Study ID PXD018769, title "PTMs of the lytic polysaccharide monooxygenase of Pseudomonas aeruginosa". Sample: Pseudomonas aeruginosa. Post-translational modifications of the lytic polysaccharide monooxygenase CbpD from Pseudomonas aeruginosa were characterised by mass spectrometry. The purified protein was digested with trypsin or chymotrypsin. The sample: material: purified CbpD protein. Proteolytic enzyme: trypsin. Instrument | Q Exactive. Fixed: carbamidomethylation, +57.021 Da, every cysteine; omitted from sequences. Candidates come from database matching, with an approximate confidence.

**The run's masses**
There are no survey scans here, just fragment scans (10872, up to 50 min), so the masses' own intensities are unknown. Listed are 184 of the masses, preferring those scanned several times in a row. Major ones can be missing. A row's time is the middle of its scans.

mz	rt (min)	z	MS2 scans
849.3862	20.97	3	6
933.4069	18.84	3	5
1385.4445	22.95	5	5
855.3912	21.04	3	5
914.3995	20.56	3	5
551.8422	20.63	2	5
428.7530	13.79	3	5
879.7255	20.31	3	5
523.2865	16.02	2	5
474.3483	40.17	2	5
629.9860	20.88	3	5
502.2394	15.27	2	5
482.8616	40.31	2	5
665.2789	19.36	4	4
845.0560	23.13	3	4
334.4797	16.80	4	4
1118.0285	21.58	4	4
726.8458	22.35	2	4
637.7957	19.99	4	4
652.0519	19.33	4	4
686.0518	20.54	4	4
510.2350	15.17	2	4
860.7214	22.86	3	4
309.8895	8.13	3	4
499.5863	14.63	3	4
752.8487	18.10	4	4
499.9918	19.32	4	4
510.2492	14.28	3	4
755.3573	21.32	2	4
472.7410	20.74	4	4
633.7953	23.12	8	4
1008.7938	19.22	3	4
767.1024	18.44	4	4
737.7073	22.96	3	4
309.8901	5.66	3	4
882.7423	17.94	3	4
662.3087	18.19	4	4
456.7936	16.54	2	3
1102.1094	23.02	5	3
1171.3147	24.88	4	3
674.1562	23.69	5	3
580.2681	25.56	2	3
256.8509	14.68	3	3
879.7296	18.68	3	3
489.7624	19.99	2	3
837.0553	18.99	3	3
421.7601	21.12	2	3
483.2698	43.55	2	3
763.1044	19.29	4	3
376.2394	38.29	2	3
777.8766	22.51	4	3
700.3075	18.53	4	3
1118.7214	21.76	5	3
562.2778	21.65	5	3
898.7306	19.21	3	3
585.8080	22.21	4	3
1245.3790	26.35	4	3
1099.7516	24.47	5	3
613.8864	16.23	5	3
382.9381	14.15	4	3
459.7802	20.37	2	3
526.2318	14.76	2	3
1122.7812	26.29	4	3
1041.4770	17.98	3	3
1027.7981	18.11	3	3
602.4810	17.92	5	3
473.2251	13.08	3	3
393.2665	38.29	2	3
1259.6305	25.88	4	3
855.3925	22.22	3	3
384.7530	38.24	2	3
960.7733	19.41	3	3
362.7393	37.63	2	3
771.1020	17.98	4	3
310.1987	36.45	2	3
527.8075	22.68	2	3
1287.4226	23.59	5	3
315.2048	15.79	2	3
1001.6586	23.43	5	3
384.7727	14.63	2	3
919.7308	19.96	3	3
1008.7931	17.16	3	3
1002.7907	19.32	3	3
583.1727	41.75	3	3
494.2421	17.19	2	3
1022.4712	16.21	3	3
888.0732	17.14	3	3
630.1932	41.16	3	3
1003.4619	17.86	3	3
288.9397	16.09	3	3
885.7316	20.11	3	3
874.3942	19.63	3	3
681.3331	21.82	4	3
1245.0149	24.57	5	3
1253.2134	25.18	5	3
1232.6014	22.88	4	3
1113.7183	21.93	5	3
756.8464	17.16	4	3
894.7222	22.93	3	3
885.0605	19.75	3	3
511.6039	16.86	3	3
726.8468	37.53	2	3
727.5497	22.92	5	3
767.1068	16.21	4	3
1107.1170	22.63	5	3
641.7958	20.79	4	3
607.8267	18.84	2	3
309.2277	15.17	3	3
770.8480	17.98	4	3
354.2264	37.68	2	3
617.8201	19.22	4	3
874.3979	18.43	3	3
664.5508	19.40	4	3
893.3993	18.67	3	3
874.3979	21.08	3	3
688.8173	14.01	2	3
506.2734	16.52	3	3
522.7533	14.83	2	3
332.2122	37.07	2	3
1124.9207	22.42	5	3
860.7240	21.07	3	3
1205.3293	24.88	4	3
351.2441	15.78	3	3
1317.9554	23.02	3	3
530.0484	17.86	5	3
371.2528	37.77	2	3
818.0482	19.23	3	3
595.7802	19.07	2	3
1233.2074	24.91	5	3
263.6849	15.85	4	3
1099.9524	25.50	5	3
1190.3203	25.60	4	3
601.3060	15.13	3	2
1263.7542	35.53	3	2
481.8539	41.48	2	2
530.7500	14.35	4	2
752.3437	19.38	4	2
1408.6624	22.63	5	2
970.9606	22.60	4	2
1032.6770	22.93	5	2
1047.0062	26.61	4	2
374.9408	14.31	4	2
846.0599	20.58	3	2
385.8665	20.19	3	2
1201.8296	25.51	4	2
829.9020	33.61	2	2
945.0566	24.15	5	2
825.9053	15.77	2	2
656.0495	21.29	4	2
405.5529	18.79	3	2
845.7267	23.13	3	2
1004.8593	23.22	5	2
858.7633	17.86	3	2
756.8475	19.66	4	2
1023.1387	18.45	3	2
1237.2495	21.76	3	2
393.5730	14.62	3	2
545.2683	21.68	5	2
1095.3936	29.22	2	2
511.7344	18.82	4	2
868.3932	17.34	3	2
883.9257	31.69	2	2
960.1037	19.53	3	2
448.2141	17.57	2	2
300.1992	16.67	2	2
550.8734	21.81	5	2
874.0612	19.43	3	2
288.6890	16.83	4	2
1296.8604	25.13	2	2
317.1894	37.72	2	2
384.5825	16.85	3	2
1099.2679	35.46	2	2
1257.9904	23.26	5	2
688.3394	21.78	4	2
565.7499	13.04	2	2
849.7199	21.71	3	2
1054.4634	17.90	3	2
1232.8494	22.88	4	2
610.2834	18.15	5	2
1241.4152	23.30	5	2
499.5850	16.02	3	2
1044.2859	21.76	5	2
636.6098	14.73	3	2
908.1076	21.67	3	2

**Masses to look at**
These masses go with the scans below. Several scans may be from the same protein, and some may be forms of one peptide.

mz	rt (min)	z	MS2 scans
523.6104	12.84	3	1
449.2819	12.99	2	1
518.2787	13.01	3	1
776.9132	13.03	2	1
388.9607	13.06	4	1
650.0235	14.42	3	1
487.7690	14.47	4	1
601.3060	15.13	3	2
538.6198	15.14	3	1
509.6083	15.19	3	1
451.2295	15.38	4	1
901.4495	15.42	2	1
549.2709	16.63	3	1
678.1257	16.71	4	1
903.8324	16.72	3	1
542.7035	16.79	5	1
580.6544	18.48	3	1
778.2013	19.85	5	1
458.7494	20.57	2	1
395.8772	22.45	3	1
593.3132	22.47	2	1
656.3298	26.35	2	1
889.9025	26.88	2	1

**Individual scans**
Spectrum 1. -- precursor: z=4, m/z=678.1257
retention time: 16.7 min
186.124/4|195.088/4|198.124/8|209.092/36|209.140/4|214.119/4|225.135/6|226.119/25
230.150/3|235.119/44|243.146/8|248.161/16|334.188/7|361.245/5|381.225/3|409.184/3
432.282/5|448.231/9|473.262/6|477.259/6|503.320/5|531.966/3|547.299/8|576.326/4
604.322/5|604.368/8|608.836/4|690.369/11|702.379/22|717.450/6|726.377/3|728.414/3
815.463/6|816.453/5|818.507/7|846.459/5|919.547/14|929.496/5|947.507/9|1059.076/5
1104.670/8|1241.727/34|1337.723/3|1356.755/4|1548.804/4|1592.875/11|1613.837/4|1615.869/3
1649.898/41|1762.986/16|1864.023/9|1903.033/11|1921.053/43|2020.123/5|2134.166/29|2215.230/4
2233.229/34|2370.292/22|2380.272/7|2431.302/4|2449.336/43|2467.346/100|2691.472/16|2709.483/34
Peak labels: 186.12 -> internal-GK | 195.09 -> internal-GH | 214.12 -> internal-VN | 225.14 -> b2-H2O | 226.12 -> b2-NH3 | 230.15 -> y2-H2O | 235.12 -> internal-PH | 243.15 -> b2 | 248.16 -> y2 | 334.19 -> internal-PHV | 361.25 -> y3 | 409.18 -> internal-GHVD | 432.28 -> y4 | 448.23 -> internal-PHVN | 477.26 -> b4 | 503.32 -> y5 | 547.30 -> internal-PHVNV | 576.33 -> b5 | 604.32 -> internal-PHVNVG | 604.37 -> y6 | 690.37 -> b6 | 717.45 -> y7 | 726.38 -> b14-NH3++ | 728.41 -> y14++ | 816.45 -> y16-H2O++ | 818.51 -> y8 | 846.46 -> b8 | 919.55 -> y9 | 929.50 -> b9-H2O | 947.51 -> b9 | 1059.08 -> y21-NH3++ | 1104.67 -> y11 | 1241.73 -> y12 | 1356.76 -> y13 | 1592.88 -> y15 | 1649.90 -> y16 | 1762.99 -> y17 | 1864.02 -> y18 | 1903.03 -> y19-H2O | 1921.05 -> y19 | 2020.12 -> y20 | 2134.17 -> y21 | 2215.23 -> y22-H2O | 2233.23 -> y22 | 2370.29 -> y23 | 2449.34 -> y24-H2O | 2467.35 -> y24 | 2709.48 -> precursor
Interpretation: NKPHVNVGTIGHVDHGKTTLTAALTK (confidence 99%)
From: Elongation factor Tu (tufA, P09591)

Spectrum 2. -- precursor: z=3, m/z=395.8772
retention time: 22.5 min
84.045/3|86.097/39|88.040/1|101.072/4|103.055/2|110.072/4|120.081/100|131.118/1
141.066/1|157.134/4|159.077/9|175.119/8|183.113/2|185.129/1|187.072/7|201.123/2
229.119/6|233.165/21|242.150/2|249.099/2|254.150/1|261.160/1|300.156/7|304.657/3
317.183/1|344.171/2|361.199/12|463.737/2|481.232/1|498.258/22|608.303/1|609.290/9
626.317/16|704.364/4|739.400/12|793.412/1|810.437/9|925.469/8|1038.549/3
Peak labels: 84.05 -> immonium Q-NH3 | 86.10 -> immonium L/I | 88.04 -> immonium D | 101.07 -> immonium Q | 110.07 -> immonium H | 120.08 -> immonium F | 157.13 -> internal-AL-CO | 159.08 -> internal-DA-CO | 175.12 -> y1 | 185.13 -> internal-AL | 187.07 -> internal-DA | 201.12 -> internal-LD-CO | 229.12 -> internal-LD | 233.17 -> a2 | 242.15 -> internal-LQ | 261.16 -> b2 | 300.16 -> internal-LDA | 344.17 -> y2-NH3 | 361.20 -> y2 | 481.23 -> y3-NH3 | 498.26 -> y3 | 608.30 -> y4-H2O | 609.29 -> y4-NH3 | 626.32 -> y4 | 739.40 -> y5 | 793.41 -> y6-NH3 | 810.44 -> y6 | 925.47 -> y7 | 1038.55 -> y8
Interpretation: FLDALQHWR (confidence 99%)
From: Renalase (GNQ48_16255, A0A071LDT6)

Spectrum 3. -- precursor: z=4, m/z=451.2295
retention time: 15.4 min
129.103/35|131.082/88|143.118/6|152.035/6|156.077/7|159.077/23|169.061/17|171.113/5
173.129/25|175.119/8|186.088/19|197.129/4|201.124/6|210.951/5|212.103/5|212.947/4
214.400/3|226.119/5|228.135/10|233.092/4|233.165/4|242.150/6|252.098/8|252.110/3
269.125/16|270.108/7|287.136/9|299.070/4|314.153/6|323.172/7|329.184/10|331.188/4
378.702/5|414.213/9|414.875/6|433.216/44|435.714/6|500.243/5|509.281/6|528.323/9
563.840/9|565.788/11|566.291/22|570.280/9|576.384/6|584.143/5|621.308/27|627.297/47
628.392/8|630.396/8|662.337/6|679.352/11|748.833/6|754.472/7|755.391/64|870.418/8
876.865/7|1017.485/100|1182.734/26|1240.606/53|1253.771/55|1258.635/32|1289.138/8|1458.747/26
Peak labels: 131.08 -> a2 | 159.08 -> b2 | 173.13 -> internal-TV-CO | 175.12 -> y1 | 186.09 -> internal-GQ | 201.12 -> internal-TV | 228.14 -> internal-VQ | 242.15 -> internal-QL | 252.11 -> internal-GHG | 269.13 -> internal-GQT-H2O | 287.14 -> internal-GQT | 314.15 -> y7++ | 329.18 -> internal-QTV | 433.22 -> y5 | 435.71 -> y9++ | 500.24 -> y10-H2O++ | 565.79 -> y11++ | 570.28 -> y6 | 621.31 -> y12-NH3++ | 627.30 -> y7 | 679.35 -> y13++ | 755.39 -> y8 | 870.42 -> y9 | 1017.49 -> y10 | 1258.64 -> y12 | 1458.75 -> y14
Interpretation: SAGQTVQLFDKGHGSGGR (confidence 98%)
From: Renalase (GNQ48_16255, A0A071LDT6)

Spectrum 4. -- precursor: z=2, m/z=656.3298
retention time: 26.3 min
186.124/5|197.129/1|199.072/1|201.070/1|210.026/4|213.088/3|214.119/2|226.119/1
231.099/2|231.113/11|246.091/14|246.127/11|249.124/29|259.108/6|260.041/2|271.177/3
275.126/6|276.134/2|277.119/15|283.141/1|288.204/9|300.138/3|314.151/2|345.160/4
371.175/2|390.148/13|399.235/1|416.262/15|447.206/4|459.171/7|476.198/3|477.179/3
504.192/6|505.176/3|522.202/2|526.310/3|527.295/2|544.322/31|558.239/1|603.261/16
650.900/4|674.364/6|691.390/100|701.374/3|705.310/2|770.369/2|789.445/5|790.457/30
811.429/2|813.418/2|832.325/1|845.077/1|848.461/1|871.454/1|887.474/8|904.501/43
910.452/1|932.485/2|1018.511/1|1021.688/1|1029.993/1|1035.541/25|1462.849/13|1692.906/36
Peak labels: 186.12 -> internal-NV-CO | 214.12 -> internal-NV | 246.09 -> internal-MN | 249.12 -> a2 | 259.11 -> b2-H2O | 271.18 -> y2-NH3 | 276.13 -> internal-FQ | 277.12 -> b2 | 288.20 -> y2 | 345.16 -> internal-MNV | 390.15 -> b3-H2O | 399.24 -> y3-NH3 | 416.26 -> y3 | 504.19 -> b4-H2O | 505.18 -> b4-NH3 | 522.20 -> b4 | 526.31 -> y4-H2O | 527.30 -> y4-NH3 | 544.32 -> y4 | 603.26 -> b5-H2O | 674.36 -> y5-NH3 | 691.39 -> y5 | 790.46 -> y6 | 887.47 -> y7-NH3 | 904.50 -> y7 | 1018.51 -> y8-NH3 | 1035.54 -> y8
Interpretation: EFMNVFQQLR (confidence 99%)
From: a variant or close relative of Phenazine biosynthesis protein PhzA2 (phzA2, Q9I2J9)

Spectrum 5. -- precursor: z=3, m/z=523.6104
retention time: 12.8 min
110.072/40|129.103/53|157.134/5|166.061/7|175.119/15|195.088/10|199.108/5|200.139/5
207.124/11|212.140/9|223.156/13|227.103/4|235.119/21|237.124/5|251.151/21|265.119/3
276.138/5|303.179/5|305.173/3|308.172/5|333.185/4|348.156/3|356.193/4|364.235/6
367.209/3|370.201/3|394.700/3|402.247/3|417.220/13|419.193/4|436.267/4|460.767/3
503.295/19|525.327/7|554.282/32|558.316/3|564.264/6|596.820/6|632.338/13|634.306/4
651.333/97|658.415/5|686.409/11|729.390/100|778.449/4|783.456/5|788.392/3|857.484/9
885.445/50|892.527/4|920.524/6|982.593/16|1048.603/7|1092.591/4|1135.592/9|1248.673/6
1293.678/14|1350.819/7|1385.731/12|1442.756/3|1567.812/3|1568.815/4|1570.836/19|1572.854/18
Peak labels: 175.12 -> y1 | 212.14 -> b2-CH4SO | 276.14 -> b2 | 303.18 -> y2 | 348.16 -> b6-NH3++ | 356.19 -> y6-H2O++ | 402.25 -> y3 | 503.30 -> y4 | 596.82 -> y10++ | 632.34 -> y5 | 729.39 -> y6 | 857.48 -> y7 | 1293.68 -> y11 | 1568.82 -> precursor
Interpretation: M(ox)KTYTAKPETVQR (confidence 99%)
From: Large ribosomal subunit protein uL13 (rplM, Q9HVY2)

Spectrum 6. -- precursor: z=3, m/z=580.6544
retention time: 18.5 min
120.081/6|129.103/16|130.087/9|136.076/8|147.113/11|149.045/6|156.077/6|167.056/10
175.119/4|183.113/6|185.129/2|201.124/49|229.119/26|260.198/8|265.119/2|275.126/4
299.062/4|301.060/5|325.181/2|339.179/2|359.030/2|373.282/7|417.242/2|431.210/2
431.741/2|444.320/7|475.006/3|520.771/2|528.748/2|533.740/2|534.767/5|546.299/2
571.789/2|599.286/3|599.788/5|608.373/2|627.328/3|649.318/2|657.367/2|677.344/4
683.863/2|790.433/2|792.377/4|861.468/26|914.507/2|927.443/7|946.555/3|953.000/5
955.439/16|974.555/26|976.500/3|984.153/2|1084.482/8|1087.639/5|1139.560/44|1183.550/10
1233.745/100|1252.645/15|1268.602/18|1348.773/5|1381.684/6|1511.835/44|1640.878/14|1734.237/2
Peak labels: 129.10 -> y1-H2O | 130.09 -> y1-NH3 | 136.08 -> immonium Y | 147.11 -> y1 | 185.13 -> internal-IA | 201.12 -> a2 | 229.12 -> b2 | 260.20 -> y2 | 373.28 -> y3 | 444.32 -> y4 | 608.37 -> y11-H2O++ | 677.34 -> internal-PNRTAH | 1183.55 -> b10 | 1233.75 -> y11 | 1348.77 -> y12 | 1511.84 -> y13 | 1640.88 -> y14
Interpretation: VEYDPNRTAHIALLK (confidence 99%)
From: Large ribosomal subunit protein uL2 (rplB, Q9HWD8)

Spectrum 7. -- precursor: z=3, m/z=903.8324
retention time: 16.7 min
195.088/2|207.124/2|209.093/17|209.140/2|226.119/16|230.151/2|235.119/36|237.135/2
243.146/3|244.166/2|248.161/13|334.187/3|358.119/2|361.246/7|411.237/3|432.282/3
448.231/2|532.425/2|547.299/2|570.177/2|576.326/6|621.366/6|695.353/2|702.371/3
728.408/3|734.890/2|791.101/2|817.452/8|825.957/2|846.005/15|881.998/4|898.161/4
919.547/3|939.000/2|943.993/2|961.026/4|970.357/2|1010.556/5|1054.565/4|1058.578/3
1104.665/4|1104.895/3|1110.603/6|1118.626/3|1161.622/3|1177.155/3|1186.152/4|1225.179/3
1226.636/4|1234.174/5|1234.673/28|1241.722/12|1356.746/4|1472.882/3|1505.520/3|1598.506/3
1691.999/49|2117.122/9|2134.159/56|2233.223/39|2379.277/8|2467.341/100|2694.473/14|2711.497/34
Same neutral mass as scan 1, at another charge and at about the same time. The peaks in common include that scan's y9, y11, y12, y13, y14++, y21, y22 and y24.
Peak labels: 195.09 -> internal-GH | 207.12 -> internal-PH-CO | 209.14 -> internal-HV-CO | 226.12 -> b2-NH3 | 230.15 -> y2-H2O | 235.12 -> internal-PH | 237.14 -> internal-HV | 243.15 -> b2 | 248.16 -> y2 | 334.19 -> internal-PHV | 361.25 -> y3 | 432.28 -> y4 | 448.23 -> internal-PHVN | 547.30 -> internal-PHVNV | 576.33 -> b5 | 621.37 -> y12++ | 728.41 -> y14++ | 734.89 -> b14++ | 882.00 -> y17++ | 898.16 -> precursor-NH3+++ | 919.55 -> y9 | 961.03 -> y19++ | 1010.56 -> y20++ | 1058.58 -> y21-H2O++ | 1104.67 -> y11 | 1225.18 -> y24-H2O++ | 1234.17 -> y24++ | 1241.72 -> y12 | 1356.75 -> y13 | 2117.12 -> y21-NH3 | 2134.16 -> y21 | 2233.22 -> y22 | 2467.34 -> y24
Interpretation: NKPHVNVGTIGHVDHGKTTLTAALTK (confidence 99%)
From: Elongation factor Tu (tufA, P09591)

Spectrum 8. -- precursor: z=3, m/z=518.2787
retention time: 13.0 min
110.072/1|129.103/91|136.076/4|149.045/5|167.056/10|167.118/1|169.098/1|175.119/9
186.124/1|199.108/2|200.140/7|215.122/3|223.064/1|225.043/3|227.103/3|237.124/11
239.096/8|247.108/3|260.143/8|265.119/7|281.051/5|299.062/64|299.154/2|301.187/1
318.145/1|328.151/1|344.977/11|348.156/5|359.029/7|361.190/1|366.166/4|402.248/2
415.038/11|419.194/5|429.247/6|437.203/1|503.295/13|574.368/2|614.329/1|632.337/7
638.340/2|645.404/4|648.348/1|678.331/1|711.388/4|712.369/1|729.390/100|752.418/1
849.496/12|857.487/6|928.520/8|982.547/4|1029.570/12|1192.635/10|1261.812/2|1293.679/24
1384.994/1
Relative to scan 5, this peptide measures about 16.00 Da lighter. Shared peaks include that scan's y1, y3, y4, y5, y6, y7 and y11. Shifted by that mass: that scan's b2 to 260.14.
Peak labels: 136.08 -> immonium Y | 175.12 -> y1 | 199.11 -> internal-PE-CO | 200.14 -> internal-AK | 227.10 -> internal-PE | 237.12 -> internal-TY-CO | 247.11 -> internal-TY-H2O | 260.14 -> b2 | 265.12 -> internal-TY | 301.19 -> internal-TAK | 328.15 -> internal-PET | 348.16 -> internal-TYT-H2O | 361.19 -> b3 | 366.17 -> internal-TYT | 402.25 -> y3 | 429.25 -> y7++ | 437.20 -> internal-TYTA | 503.30 -> y4 | 614.33 -> y5-H2O | 632.34 -> y5 | 638.34 -> y11-H2O++ | 678.33 -> b6-H2O | 711.39 -> y12++ | 712.37 -> y6-NH3 | 729.39 -> y6 | 857.49 -> y7 | 928.52 -> y8 | 1029.57 -> y9 | 1192.64 -> y10 | 1293.68 -> y11
Interpretation: MKTYTAKPETVQR (confidence 99%)
From: Large ribosomal subunit protein uL13 (rplM, Q9HVY2)

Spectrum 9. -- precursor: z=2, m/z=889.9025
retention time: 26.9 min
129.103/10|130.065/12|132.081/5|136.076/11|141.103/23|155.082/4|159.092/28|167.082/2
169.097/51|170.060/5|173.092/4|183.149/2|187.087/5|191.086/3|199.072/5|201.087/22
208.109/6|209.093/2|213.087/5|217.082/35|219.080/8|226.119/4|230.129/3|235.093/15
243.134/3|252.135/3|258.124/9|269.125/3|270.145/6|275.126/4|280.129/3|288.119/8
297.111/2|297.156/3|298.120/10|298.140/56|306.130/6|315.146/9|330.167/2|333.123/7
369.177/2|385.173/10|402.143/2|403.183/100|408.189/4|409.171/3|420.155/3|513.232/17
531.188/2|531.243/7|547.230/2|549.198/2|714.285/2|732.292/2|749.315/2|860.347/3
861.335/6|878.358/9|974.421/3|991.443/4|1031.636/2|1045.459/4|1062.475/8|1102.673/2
Peak labels: 141.10 -> internal-PA-CO | 155.08 -> b2-CH4SO | 159.09 -> immonium W | 169.10 -> internal-PA | 173.09 -> internal-AE-CO | 191.09 -> a2 | 201.09 -> internal-AE | 217.08 -> y2-H2O | 219.08 -> b2 | 226.12 -> internal-QP | 230.13 -> internal-AW-CO | 235.09 -> y2 | 243.13 -> internal-LE | 258.12 -> internal-AW | 269.13 -> b3-CH4SO | 280.13 -> internal-PAE-H2O | 288.12 -> y3-H2O | 297.16 -> internal-QPA | 298.14 -> internal-PAE | 306.13 -> y3 | 315.15 -> internal-WQ | 330.17 -> internal-ESL | 333.12 -> b3 | 385.17 -> y4-H2O | 402.14 -> b4-H2O | 403.18 -> y4 | 420.16 -> b4 | 513.23 -> y5-H2O | 531.19 -> b5-H2O | 531.24 -> y5 | 549.20 -> b5 | 732.29 -> b7-NH3 | 749.32 -> b7 | 860.35 -> b8-H2O | 861.34 -> b8-NH3 | 878.36 -> b8 | 974.42 -> b9-NH3 | 991.44 -> b9 | 1045.46 -> b10-NH3 | 1062.48 -> b10
Interpretation: M(ox)ANSESLEIAWQPAES (confidence 99%)
From: DUF2218 domain-containing protein (ALP65_01831, A0A072ZCR3)

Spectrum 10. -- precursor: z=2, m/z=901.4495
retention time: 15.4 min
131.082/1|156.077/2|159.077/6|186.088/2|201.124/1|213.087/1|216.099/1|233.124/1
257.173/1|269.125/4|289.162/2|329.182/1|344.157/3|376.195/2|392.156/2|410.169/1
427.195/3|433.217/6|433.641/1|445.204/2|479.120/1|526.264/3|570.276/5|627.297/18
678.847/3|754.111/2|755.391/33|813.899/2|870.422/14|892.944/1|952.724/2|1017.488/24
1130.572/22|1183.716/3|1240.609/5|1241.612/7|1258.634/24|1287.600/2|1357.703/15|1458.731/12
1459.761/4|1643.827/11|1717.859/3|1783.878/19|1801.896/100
Same neutral mass as scan 3, at another charge and at about the same time. Recurring here: that scan's b2, y5, y6, y7, y8, y9, y10 and y12.
Peak labels: 131.08 -> a2 | 159.08 -> b2 | 186.09 -> internal-GQ | 201.12 -> internal-TV | 216.10 -> b3 | 289.16 -> y3 | 329.18 -> internal-QTV | 344.16 -> b4 | 376.20 -> y4 | 427.20 -> b5-H2O | 433.22 -> y5 | 445.20 -> b5 | 526.26 -> b6-H2O | 570.28 -> y6 | 627.30 -> y7 | 755.39 -> y8 | 813.90 -> y16-NH3++ | 870.42 -> y9 | 892.94 -> precursor-NH3++ | 1017.49 -> y10 | 1130.57 -> y11 | 1241.61 -> y12-NH3 | 1258.63 -> y12 | 1357.70 -> y13 | 1643.83 -> y16 | 1801.90 -> precursor
Interpretation: SAGQTVQLFDKGHGSGGR (confidence 99%)
From: Renalase (GNQ48_16255, A0A071LDT6)

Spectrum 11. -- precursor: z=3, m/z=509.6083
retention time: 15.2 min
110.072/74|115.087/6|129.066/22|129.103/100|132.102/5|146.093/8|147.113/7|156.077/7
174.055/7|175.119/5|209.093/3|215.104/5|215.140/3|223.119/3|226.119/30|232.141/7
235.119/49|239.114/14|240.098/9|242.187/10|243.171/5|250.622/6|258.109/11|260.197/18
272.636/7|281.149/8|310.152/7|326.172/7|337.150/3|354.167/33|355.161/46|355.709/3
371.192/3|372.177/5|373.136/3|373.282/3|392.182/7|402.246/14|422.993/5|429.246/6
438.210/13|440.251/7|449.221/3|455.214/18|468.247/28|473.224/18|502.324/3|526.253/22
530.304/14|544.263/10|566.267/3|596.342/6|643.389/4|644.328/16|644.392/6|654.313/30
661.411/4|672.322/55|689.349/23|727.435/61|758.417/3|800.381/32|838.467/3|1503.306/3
Peak labels: 110.07 -> immonium H | 132.10 -> y1 | 226.12 -> internal-QP | 235.12 -> b2 | 239.11 -> internal-HT | 240.10 -> internal-QE-H2O | 242.19 -> y2-H2O | 243.17 -> y2-NH3 | 258.11 -> internal-QE | 260.20 -> y2 | 272.64 -> b5++ | 310.15 -> internal-HTA | 337.15 -> internal-PQE-H2O | 354.17 -> b3-H2O | 355.16 -> internal-PQE | 355.71 -> y6-NH3++ | 371.19 -> internal-QEL | 372.18 -> b3 | 373.28 -> y3 | 392.18 -> b7-NH3++ | 438.21 -> internal-HTAQ | 449.22 -> b8++ | 455.21 -> b4-H2O | 468.25 -> internal-PQEL | 473.22 -> b4 | 502.32 -> y4 | 526.25 -> b5-H2O | 544.26 -> b5 | 596.34 -> internal-PQELK | 644.33 -> a6 | 654.31 -> b6-H2O | 672.32 -> b6 | 689.35 -> b12-H2O++ | 727.44 -> y6 | 800.38 -> b7 | 838.47 -> y7-NH3
Interpretation: HPHTAQQPQELKI (confidence 99%)
From: Large ribosomal subunit protein uL13 (rplM, Q9HVY2)

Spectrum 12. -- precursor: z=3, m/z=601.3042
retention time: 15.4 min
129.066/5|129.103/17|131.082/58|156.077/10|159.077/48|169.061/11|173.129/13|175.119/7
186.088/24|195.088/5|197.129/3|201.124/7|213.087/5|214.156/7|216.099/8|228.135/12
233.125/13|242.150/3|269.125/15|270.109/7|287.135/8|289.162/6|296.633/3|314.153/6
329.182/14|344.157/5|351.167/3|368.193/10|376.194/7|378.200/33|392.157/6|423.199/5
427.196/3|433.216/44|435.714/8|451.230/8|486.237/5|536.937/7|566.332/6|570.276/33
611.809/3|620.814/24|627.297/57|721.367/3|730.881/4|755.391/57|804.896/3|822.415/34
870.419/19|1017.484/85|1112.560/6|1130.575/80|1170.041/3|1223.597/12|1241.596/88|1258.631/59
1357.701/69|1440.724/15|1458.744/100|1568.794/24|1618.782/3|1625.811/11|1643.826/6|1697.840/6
The same neutral mass as scan 3, at another charge and at about the same time. The peaks in common include scan 3's y7, y7++, y8, y9, y9++, y10, y12 and y14.
Peak labels: 129.07 -> internal-AG | 131.08 -> a2 | 159.08 -> b2 | 173.13 -> internal-TV-CO | 175.12 -> y1 | 186.09 -> internal-GQ | 195.09 -> internal-GH | 201.12 -> internal-TV | 214.16 -> internal-QL-CO | 216.10 -> b3 | 228.14 -> internal-VQ | 242.15 -> internal-QL | 269.13 -> internal-GQT-H2O | 287.14 -> internal-GQT | 289.16 -> y3 | 314.15 -> y7++ | 329.18 -> internal-QTV | 344.16 -> b4 | 376.19 -> y4 | 378.20 -> y8++ | 427.20 -> b5-H2O | 433.22 -> y5 | 435.71 -> y9++ | 570.28 -> y6 | 620.81 -> y12-H2O++ | 627.30 -> y7 | 721.37 -> y14-NH3++ | 755.39 -> y8 | 822.42 -> y16++ | 870.42 -> y9 | 1017.48 -> y10 | 1112.56 -> y11-H2O | 1130.58 -> y11 | 1241.60 -> y12-NH3 | 1258.63 -> y12 | 1357.70 -> y13 | 1440.72 -> y14-H2O | 1458.74 -> y14 | 1568.79 -> y15-H2O | 1625.81 -> y16-H2O | 1643.83 -> y16 | 1697.84 -> y17-NH3
Interpretation: SAGQTVQLFDKGHGSGGR (confidence 99%)
From: Renalase (GNQ48_16255, A0A071LDT6)

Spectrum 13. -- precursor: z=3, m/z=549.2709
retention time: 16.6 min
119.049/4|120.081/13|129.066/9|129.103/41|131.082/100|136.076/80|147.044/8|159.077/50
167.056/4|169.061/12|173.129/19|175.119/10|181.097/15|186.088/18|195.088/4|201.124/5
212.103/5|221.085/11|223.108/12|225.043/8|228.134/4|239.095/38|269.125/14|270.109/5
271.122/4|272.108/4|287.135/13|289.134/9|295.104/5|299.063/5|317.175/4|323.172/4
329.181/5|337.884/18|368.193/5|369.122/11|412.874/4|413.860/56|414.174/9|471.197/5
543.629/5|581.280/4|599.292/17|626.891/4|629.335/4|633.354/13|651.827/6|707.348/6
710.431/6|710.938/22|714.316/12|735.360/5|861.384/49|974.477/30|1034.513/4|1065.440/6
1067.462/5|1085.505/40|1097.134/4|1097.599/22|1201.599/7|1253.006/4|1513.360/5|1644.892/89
Against scan 10, the neutral mass is about 156.09 Da lighter. The peaks in common include scan 10's b2. Shifted by that mass: scan 10's y6 to 414.17 (y5 here), y7 to 471.20 (y6 here), y8 to 599.29 (y7 here), y9 to 714.32 (y8 here), y10 to 861.38 (y9 here).
Peak labels: 120.08 -> immonium F | 131.08 -> a2 | 159.08 -> b2 | 269.13 -> internal-GQT-H2O | 287.14 -> internal-GQT | 329.18 -> internal-QTV | 414.17 -> y5 | 471.20 -> y6 | 581.28 -> y7-H2O | 599.29 -> y7 | 651.83 -> y13++ | 707.35 -> y14-NH3++ | 714.32 -> y8 | 735.36 -> y15-H2O++ | 861.38 -> y9 | 974.48 -> y10 | 1085.51 -> y11-NH3 | 1201.60 -> y12
Interpretation: SAGQTVQLFDKGHGSGG (confidence 85%); alternatively SAQGTVQLFDKGHGSGG (confidence 10%)
These differ by one swap of neighbours.
From: Renalase (GNQ48_16255, A0A071LDT6)

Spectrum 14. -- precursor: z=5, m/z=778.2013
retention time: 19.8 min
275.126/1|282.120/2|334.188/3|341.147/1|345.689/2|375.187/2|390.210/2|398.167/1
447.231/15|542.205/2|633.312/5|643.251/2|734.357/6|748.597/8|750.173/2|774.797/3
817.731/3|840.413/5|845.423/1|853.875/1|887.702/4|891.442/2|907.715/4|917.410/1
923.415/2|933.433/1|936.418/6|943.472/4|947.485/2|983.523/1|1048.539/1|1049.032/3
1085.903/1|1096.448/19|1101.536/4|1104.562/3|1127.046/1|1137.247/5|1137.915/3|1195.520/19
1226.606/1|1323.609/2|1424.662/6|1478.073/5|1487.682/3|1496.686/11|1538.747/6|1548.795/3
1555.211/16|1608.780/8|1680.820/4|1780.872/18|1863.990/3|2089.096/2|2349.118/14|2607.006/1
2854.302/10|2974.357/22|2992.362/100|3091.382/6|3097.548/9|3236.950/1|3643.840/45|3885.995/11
Peak labels: 334.19 -> internal-PHV | 345.69 -> b6++ | 390.21 -> y4 | 447.23 -> y5 | 633.31 -> y6 | 734.36 -> y7 | 840.41 -> y16++ | 936.42 -> y9 | 947.49 -> y18++ | 1096.45 -> y10 | 1137.25 -> y33+++ | 1195.52 -> y11 | 1323.61 -> y12 | 1424.66 -> y13 | 1608.78 -> y15 | 1780.87 -> y17 | 2089.10 -> b20-NH3 | 3097.55 -> y30 | 3643.84 -> y35 | 3886.00 -> precursor
Interpretation: NKPHVNVGTIGHVDHGKTTLTAALTKVCSDTWGGSAR via the M+1 peak (confidence 70%); alternatively N(deam)KPHVNVGTIGHVDHGKTTLTAALTKVCSDTWGGSAR (confidence 15%); alternatively NKPHVN(deam)VGTIGHVDHGKTTLTAALTKVCSDTWGGSAR (confidence 15%)
Either deamidation, or the instrument picked a heavier isotope.
From: Elongation factor Tu (tufA, P09591)

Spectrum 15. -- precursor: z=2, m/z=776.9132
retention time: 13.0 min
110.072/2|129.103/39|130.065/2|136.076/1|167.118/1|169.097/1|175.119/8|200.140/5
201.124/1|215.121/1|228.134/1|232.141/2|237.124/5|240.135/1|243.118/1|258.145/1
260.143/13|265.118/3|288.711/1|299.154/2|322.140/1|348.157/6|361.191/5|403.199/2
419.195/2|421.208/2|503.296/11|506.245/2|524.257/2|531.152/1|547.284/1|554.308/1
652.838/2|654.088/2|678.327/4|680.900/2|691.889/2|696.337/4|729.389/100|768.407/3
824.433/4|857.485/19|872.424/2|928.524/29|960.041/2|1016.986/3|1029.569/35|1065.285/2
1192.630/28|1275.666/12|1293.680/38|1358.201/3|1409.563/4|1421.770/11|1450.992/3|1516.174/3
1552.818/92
The same neutral mass as scan 8, at another charge and at about the same time. Recurring here: that scan's y1, y4, y6, y7, y8, y9, y10 and y11.
Peak labels: 136.08 -> immonium Y | 175.12 -> y1 | 200.14 -> internal-AK | 201.12 -> internal-TV | 228.13 -> internal-VQ | 237.12 -> internal-TY-CO | 243.12 -> b2-NH3 | 260.14 -> b2 | 265.12 -> internal-TY | 361.19 -> b3 | 503.30 -> y4 | 506.25 -> b4-H2O | 524.26 -> b4 | 678.33 -> b6-H2O | 696.34 -> b6 | 729.39 -> y6 | 824.43 -> b7 | 857.49 -> y7 | 928.52 -> y8 | 1029.57 -> y9 | 1192.63 -> y10 | 1275.67 -> y11-H2O | 1293.68 -> y11 | 1421.77 -> y12 | 1552.82 -> precursor
Interpretation: MKTYTAKPETVQR (confidence 99%)
From: Large ribosomal subunit protein uL13 (rplM, Q9HVY2)

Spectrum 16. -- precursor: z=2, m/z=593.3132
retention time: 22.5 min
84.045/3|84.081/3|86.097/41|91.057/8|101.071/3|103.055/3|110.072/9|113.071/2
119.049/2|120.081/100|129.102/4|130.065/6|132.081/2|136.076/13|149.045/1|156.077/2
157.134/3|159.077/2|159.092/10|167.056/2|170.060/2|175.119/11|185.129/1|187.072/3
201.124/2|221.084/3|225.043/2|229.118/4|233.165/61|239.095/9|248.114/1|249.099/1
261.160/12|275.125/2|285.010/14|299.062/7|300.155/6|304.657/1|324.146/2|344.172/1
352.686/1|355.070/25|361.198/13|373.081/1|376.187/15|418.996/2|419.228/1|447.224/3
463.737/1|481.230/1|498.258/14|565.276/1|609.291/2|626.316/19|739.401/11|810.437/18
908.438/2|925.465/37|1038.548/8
Same neutral mass as scan 2, in a different charge state and at about the same time. Recurring here: that scan's y1, y2, y3, y4, y5, y6, y7 and y8.
Peak labels: 84.05 -> immonium Q-NH3 | 86.10 -> immonium L/I | 101.07 -> immonium Q | 110.07 -> immonium H | 120.08 -> immonium F | 157.13 -> internal-AL-CO | 159.08 -> internal-DA-CO | 159.09 -> immonium W | 175.12 -> y1 | 185.13 -> internal-AL | 187.07 -> internal-DA | 201.12 -> internal-LD-CO | 229.12 -> internal-LD | 233.17 -> a2 | 261.16 -> b2 | 300.16 -> internal-LDA | 324.15 -> internal-HW | 344.17 -> y2-NH3 | 361.20 -> y2 | 376.19 -> b3 | 419.23 -> a4 | 447.22 -> b4 | 481.23 -> y3-NH3 | 498.26 -> y3 | 609.29 -> y4-NH3 | 626.32 -> y4 | 739.40 -> y5 | 810.44 -> y6 | 908.44 -> y7-NH3 | 925.47 -> y7 | 1038.55 -> y8
Interpretation: FLDALQHWR (confidence 99%)
From: Renalase (GNQ48_16255, A0A071LDT6)

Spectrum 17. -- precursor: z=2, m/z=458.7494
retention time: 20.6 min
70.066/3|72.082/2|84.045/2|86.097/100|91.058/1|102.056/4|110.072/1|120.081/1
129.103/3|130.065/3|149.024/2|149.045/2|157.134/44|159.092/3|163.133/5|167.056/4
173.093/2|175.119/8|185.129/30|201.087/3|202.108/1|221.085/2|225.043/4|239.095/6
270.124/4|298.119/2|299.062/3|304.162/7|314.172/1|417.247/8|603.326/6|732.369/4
Peak labels: 84.05 -> immonium E-H2O | 86.10 -> immonium L/I | 102.06 -> immonium E | 157.13 -> a2 | 159.09 -> immonium W | 173.09 -> internal-AE-CO | 175.12 -> y1 | 185.13 -> b2 | 201.09 -> internal-AE | 304.16 -> y2 | 314.17 -> b3 | 417.25 -> y3 | 603.33 -> y4 | 732.37 -> y5
Interpretation: LAEWLER (confidence 85%)
From: Phenazine biosynthesis protein PhzA2 (phzA2, Q9I2J9) (or a close relative)

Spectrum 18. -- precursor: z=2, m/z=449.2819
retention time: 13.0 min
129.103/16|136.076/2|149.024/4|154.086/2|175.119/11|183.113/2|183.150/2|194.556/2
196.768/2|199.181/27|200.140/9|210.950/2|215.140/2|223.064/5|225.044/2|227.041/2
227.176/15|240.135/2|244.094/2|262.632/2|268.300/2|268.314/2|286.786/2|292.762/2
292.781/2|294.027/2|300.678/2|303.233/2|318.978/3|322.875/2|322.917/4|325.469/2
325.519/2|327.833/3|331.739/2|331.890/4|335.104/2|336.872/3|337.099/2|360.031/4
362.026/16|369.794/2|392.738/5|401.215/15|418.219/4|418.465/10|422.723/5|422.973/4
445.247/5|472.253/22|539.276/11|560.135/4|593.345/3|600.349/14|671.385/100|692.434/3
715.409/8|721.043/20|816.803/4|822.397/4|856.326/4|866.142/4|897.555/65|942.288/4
Peak labels: 175.12 -> y1 | 199.18 -> a2 | 200.14 -> internal-AK | 227.18 -> b2 | 300.68 -> y5++ | 392.74 -> y7++ | 401.22 -> y3 | 472.25 -> y4 | 600.35 -> y5 | 671.39 -> y6 | 897.56 -> precursor
Interpretation: LIAKAPER (confidence 99%)
From: Large ribosomal subunit protein uL13 (rplM, Q9HVY2)

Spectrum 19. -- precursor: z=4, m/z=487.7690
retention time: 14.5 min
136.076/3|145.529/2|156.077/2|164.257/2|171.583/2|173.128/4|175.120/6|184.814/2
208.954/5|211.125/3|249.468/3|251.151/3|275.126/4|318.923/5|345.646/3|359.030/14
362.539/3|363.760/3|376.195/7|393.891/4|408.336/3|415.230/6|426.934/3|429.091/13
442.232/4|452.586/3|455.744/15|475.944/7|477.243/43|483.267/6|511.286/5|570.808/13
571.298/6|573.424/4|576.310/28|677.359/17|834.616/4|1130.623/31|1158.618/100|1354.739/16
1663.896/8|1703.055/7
Peak labels: 136.08 -> immonium Y | 175.12 -> y1 | 251.15 -> internal-HL | 376.20 -> y3 | 455.74 -> y8-NH3++ | 477.24 -> y4 | 483.27 -> precursor-H2O++++ | 511.29 -> b9++ | 570.81 -> b10-H2O++ | 571.30 -> b10-NH3++ | 576.31 -> y5 | 677.36 -> y6 | 1130.62 -> a10 | 1158.62 -> b10 | 1354.74 -> b12-H2O
Interpretation: GGSKKRPFYHLTVTNSR (confidence 90%)
From: Small ribosomal subunit protein bS16 (rpsP, Q9HXP9)

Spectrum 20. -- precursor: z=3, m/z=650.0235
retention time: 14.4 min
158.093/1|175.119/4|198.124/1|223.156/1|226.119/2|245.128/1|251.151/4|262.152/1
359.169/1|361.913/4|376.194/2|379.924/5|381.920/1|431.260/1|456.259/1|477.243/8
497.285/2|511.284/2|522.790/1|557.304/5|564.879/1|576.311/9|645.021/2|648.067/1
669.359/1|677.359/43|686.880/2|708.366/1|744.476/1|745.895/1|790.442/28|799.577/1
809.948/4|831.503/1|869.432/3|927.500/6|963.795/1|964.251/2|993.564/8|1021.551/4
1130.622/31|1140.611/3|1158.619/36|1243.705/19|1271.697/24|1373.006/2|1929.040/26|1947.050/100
Same neutral mass as scan 19, in a different charge state and at about the same time. Shared peaks include that scan's b9++, b10, y1, y3, y4, y5 and y6.
Peak labels: 158.09 -> y1-NH3 | 175.12 -> y1 | 223.16 -> internal-HL-CO | 245.13 -> y2-NH3 | 251.15 -> internal-HL | 262.15 -> y2 | 359.17 -> y3-NH3 | 376.19 -> y3 | 477.24 -> y4 | 511.28 -> b9++ | 576.31 -> y5 | 677.36 -> y6 | 686.88 -> b12++ | 745.90 -> y12++ | 790.44 -> y7 | 809.95 -> y13++ | 927.50 -> y8 | 993.56 -> a9 | 1021.55 -> b9 | 1130.62 -> a10 | 1140.61 -> b10-H2O | 1158.62 -> b10 | 1243.71 -> a11 | 1271.70 -> b11
Interpretation: GGSKKRPFYHLTVTNSR (confidence 99%)
From: Small ribosomal subunit protein bS16 (rpsP, Q9HXP9)

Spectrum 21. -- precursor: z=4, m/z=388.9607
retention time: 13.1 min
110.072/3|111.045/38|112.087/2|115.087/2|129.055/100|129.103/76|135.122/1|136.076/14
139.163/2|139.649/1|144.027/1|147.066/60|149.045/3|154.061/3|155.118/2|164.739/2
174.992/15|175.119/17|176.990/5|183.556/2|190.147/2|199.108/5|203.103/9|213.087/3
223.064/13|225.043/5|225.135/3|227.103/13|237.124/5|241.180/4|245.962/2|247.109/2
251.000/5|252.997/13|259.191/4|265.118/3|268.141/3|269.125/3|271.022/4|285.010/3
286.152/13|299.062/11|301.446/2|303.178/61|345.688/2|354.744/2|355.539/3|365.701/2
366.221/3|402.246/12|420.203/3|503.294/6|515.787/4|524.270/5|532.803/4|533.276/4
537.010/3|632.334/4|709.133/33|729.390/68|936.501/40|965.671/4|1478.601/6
The same neutral mass as scan 8, in a different charge state and at about the same time. Recurring here: that scan's y1, y3, y4, y5 and y6.
Peak labels: 112.09 -> immonium R-NH3 | 136.08 -> immonium Y | 175.12 -> y1 | 286.15 -> y2-NH3 | 303.18 -> y2 | 402.25 -> y3 | 503.29 -> y4 | 632.33 -> y5 | 729.39 -> y6
Interpretation: MKTYTAKPETVQR (confidence 99%)
From: Large ribosomal subunit protein uL13 (rplM, Q9HVY2)

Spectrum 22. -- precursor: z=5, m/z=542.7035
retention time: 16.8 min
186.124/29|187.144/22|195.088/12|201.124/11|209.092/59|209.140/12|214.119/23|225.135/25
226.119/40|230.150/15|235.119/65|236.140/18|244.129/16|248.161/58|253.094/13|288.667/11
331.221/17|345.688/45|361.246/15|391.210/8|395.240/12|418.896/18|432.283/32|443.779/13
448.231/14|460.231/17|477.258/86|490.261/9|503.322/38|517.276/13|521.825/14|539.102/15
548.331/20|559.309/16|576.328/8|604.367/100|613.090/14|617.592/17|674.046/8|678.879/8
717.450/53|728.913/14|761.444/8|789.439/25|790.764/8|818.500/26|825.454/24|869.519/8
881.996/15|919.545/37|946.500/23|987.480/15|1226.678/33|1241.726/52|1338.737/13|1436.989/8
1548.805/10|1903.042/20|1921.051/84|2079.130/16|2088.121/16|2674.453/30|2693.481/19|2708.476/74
The same neutral mass as scan 7, in a different charge state and at about the same time. Recurring here: scan 7's b5, y2, y3, y4, y9, y12 and y17++.
Peak labels: 186.12 -> internal-GK | 195.09 -> internal-GH | 214.12 -> internal-VN | 225.14 -> b2-H2O | 226.12 -> b2-NH3 | 230.15 -> y2-H2O | 235.12 -> internal-PH | 244.13 -> internal-TAA | 248.16 -> y2 | 253.09 -> internal-DH | 288.67 -> b5++ | 345.69 -> b6++ | 361.25 -> y3 | 418.90 -> b12+++ | 432.28 -> y4 | 448.23 -> internal-PHVN | 460.23 -> b4-NH3 | 477.26 -> b4 | 490.26 -> b14+++ | 503.32 -> y5 | 539.10 -> precursor-H2O^5 | 548.33 -> a5 | 559.31 -> b11++ | 576.33 -> b5 | 604.37 -> y6 | 674.05 -> y20+++ | 678.88 -> y13++ | 717.45 -> y7 | 761.44 -> a7 | 789.44 -> b7 | 790.76 -> y23+++ | 818.50 -> y8 | 825.45 -> y16++ | 882.00 -> y17++ | 919.55 -> y9 | 946.50 -> b18++ | 1241.73 -> y12 | 1338.74 -> y13-H2O | 1903.04 -> y19-H2O | 1921.05 -> y19 | 2088.12 -> b20-H2O
Interpretation: NKPHVNVGTIGHVDHGKTTLTAALTK (confidence 99%)
From: Elongation factor Tu (tufA, P09591)

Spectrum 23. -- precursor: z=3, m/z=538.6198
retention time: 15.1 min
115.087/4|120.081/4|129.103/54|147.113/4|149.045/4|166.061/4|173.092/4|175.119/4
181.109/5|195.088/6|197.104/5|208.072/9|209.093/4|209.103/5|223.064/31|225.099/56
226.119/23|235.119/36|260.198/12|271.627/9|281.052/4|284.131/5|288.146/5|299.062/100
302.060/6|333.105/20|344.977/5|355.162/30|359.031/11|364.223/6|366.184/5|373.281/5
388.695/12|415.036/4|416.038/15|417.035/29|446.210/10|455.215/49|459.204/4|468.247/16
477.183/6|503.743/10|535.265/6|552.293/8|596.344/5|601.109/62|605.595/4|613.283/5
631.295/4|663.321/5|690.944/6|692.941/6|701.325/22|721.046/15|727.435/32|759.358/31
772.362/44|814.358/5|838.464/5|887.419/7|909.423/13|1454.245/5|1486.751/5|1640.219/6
Relative to scan 11, the neutral mass is about 87.03 Da heavier. Shared peaks include scan 11's y2, y3 and y6. Moved by the same mass: scan 11's b3 to 459.20 (b4 here), b5 to 631.30 (b6 here), b6 to 759.36 (b7 here), b7 to 887.42 (b8 here).
Peak labels: 197.10 -> a2 | 225.10 -> b2 | 260.20 -> y2 | 271.63 -> b5-H2O++ | 364.22 -> y6++ | 373.28 -> y3 | 459.20 -> b4 | 613.28 -> b6-H2O | 631.30 -> b6 | 727.44 -> y6 | 759.36 -> b7 | 838.46 -> y7-NH3 | 887.42 -> b8
Interpretation: SHPHTAQQPQELKI (confidence 99%)
From: Large ribosomal subunit protein uL13 (rplM, Q9HVY2)

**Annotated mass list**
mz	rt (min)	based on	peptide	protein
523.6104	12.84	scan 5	M(ox)KTYTAKPETVQR	rplM
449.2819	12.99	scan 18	LIAKAPER	rplM
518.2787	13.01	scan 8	MKTYTAKPETVQR	rplM
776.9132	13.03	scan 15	MKTYTAKPETVQR	rplM
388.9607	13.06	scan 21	MKTYTAKPETVQR	rplM
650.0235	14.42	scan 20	GGSKKRPFYHLTVTNSR	rpsP
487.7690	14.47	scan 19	GGSKKRPFYHLTVTNSR	rpsP
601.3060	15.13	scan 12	SAGQTVQLFDKGHGSGGR	Renalase (A0A071LDT6)
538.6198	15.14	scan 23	SHPHTAQQPQELKI	rplM
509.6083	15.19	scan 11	HPHTAQQPQELKI	rplM
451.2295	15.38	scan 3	SAGQTVQLFDKGHGSGGR	Renalase (A0A071LDT6)
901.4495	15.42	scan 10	SAGQTVQLFDKGHGSGGR	Renalase (A0A071LDT6)
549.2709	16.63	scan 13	SAGQTVQLFDKGHGSGG	Renalase (A0A071LDT6)
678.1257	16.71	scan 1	NKPHVNVGTIGHVDHGKTTLTAALTK	tufA
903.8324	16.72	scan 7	NKPHVNVGTIGHVDHGKTTLTAALTK	tufA
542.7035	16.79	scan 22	NKPHVNVGTIGHVDHGKTTLTAALTK	tufA
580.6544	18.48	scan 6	VEYDPNRTAHIALLK	rplB
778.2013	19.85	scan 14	NKPHVNVGTIGHVDHGKTTLTAALTKVCSDTWGGSAR via the M+1 peak (uncertain)	tufA
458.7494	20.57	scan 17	LAEWLER	phzA2 (or a close relative)
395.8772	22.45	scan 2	FLDALQHWR	Renalase (A0A071LDT6)
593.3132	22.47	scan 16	FLDALQHWR	Renalase (A0A071LDT6)
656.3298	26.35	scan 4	EFMNVFQQLR	a variant or close relative of phzA2
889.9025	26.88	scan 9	M(ox)ANSESLEIAWQPAES	DUF2218 domain-containing protein (A0A072ZCR3)

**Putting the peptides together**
- Scans 1, 7, 14 and 22: 2 peptides of Elongation factor Tu (tufA, P09591). These scans cover residues 9-45 of its 397 residues.
- Scans 2, 3, 10, 12, 13 and 16: 3 peptides of Renalase (GNQ48_16255, A0A071LDT6). These scans cover residues 23-40 and 65-73 of its 327 residues.
- Scans 4 and 17: 2 peptides of Phenazine biosynthesis protein PhzA2 (phzA2, Q9I2J9) or of its close relatives.
- Scans 5, 8, 11, 15, 18, 21 and 23: 4 peptides of Large ribosomal subunit protein uL13 (rplM, Q9HVY2). These scans cover residues 1-13, 92-99 and 129-142 of its 142 residues.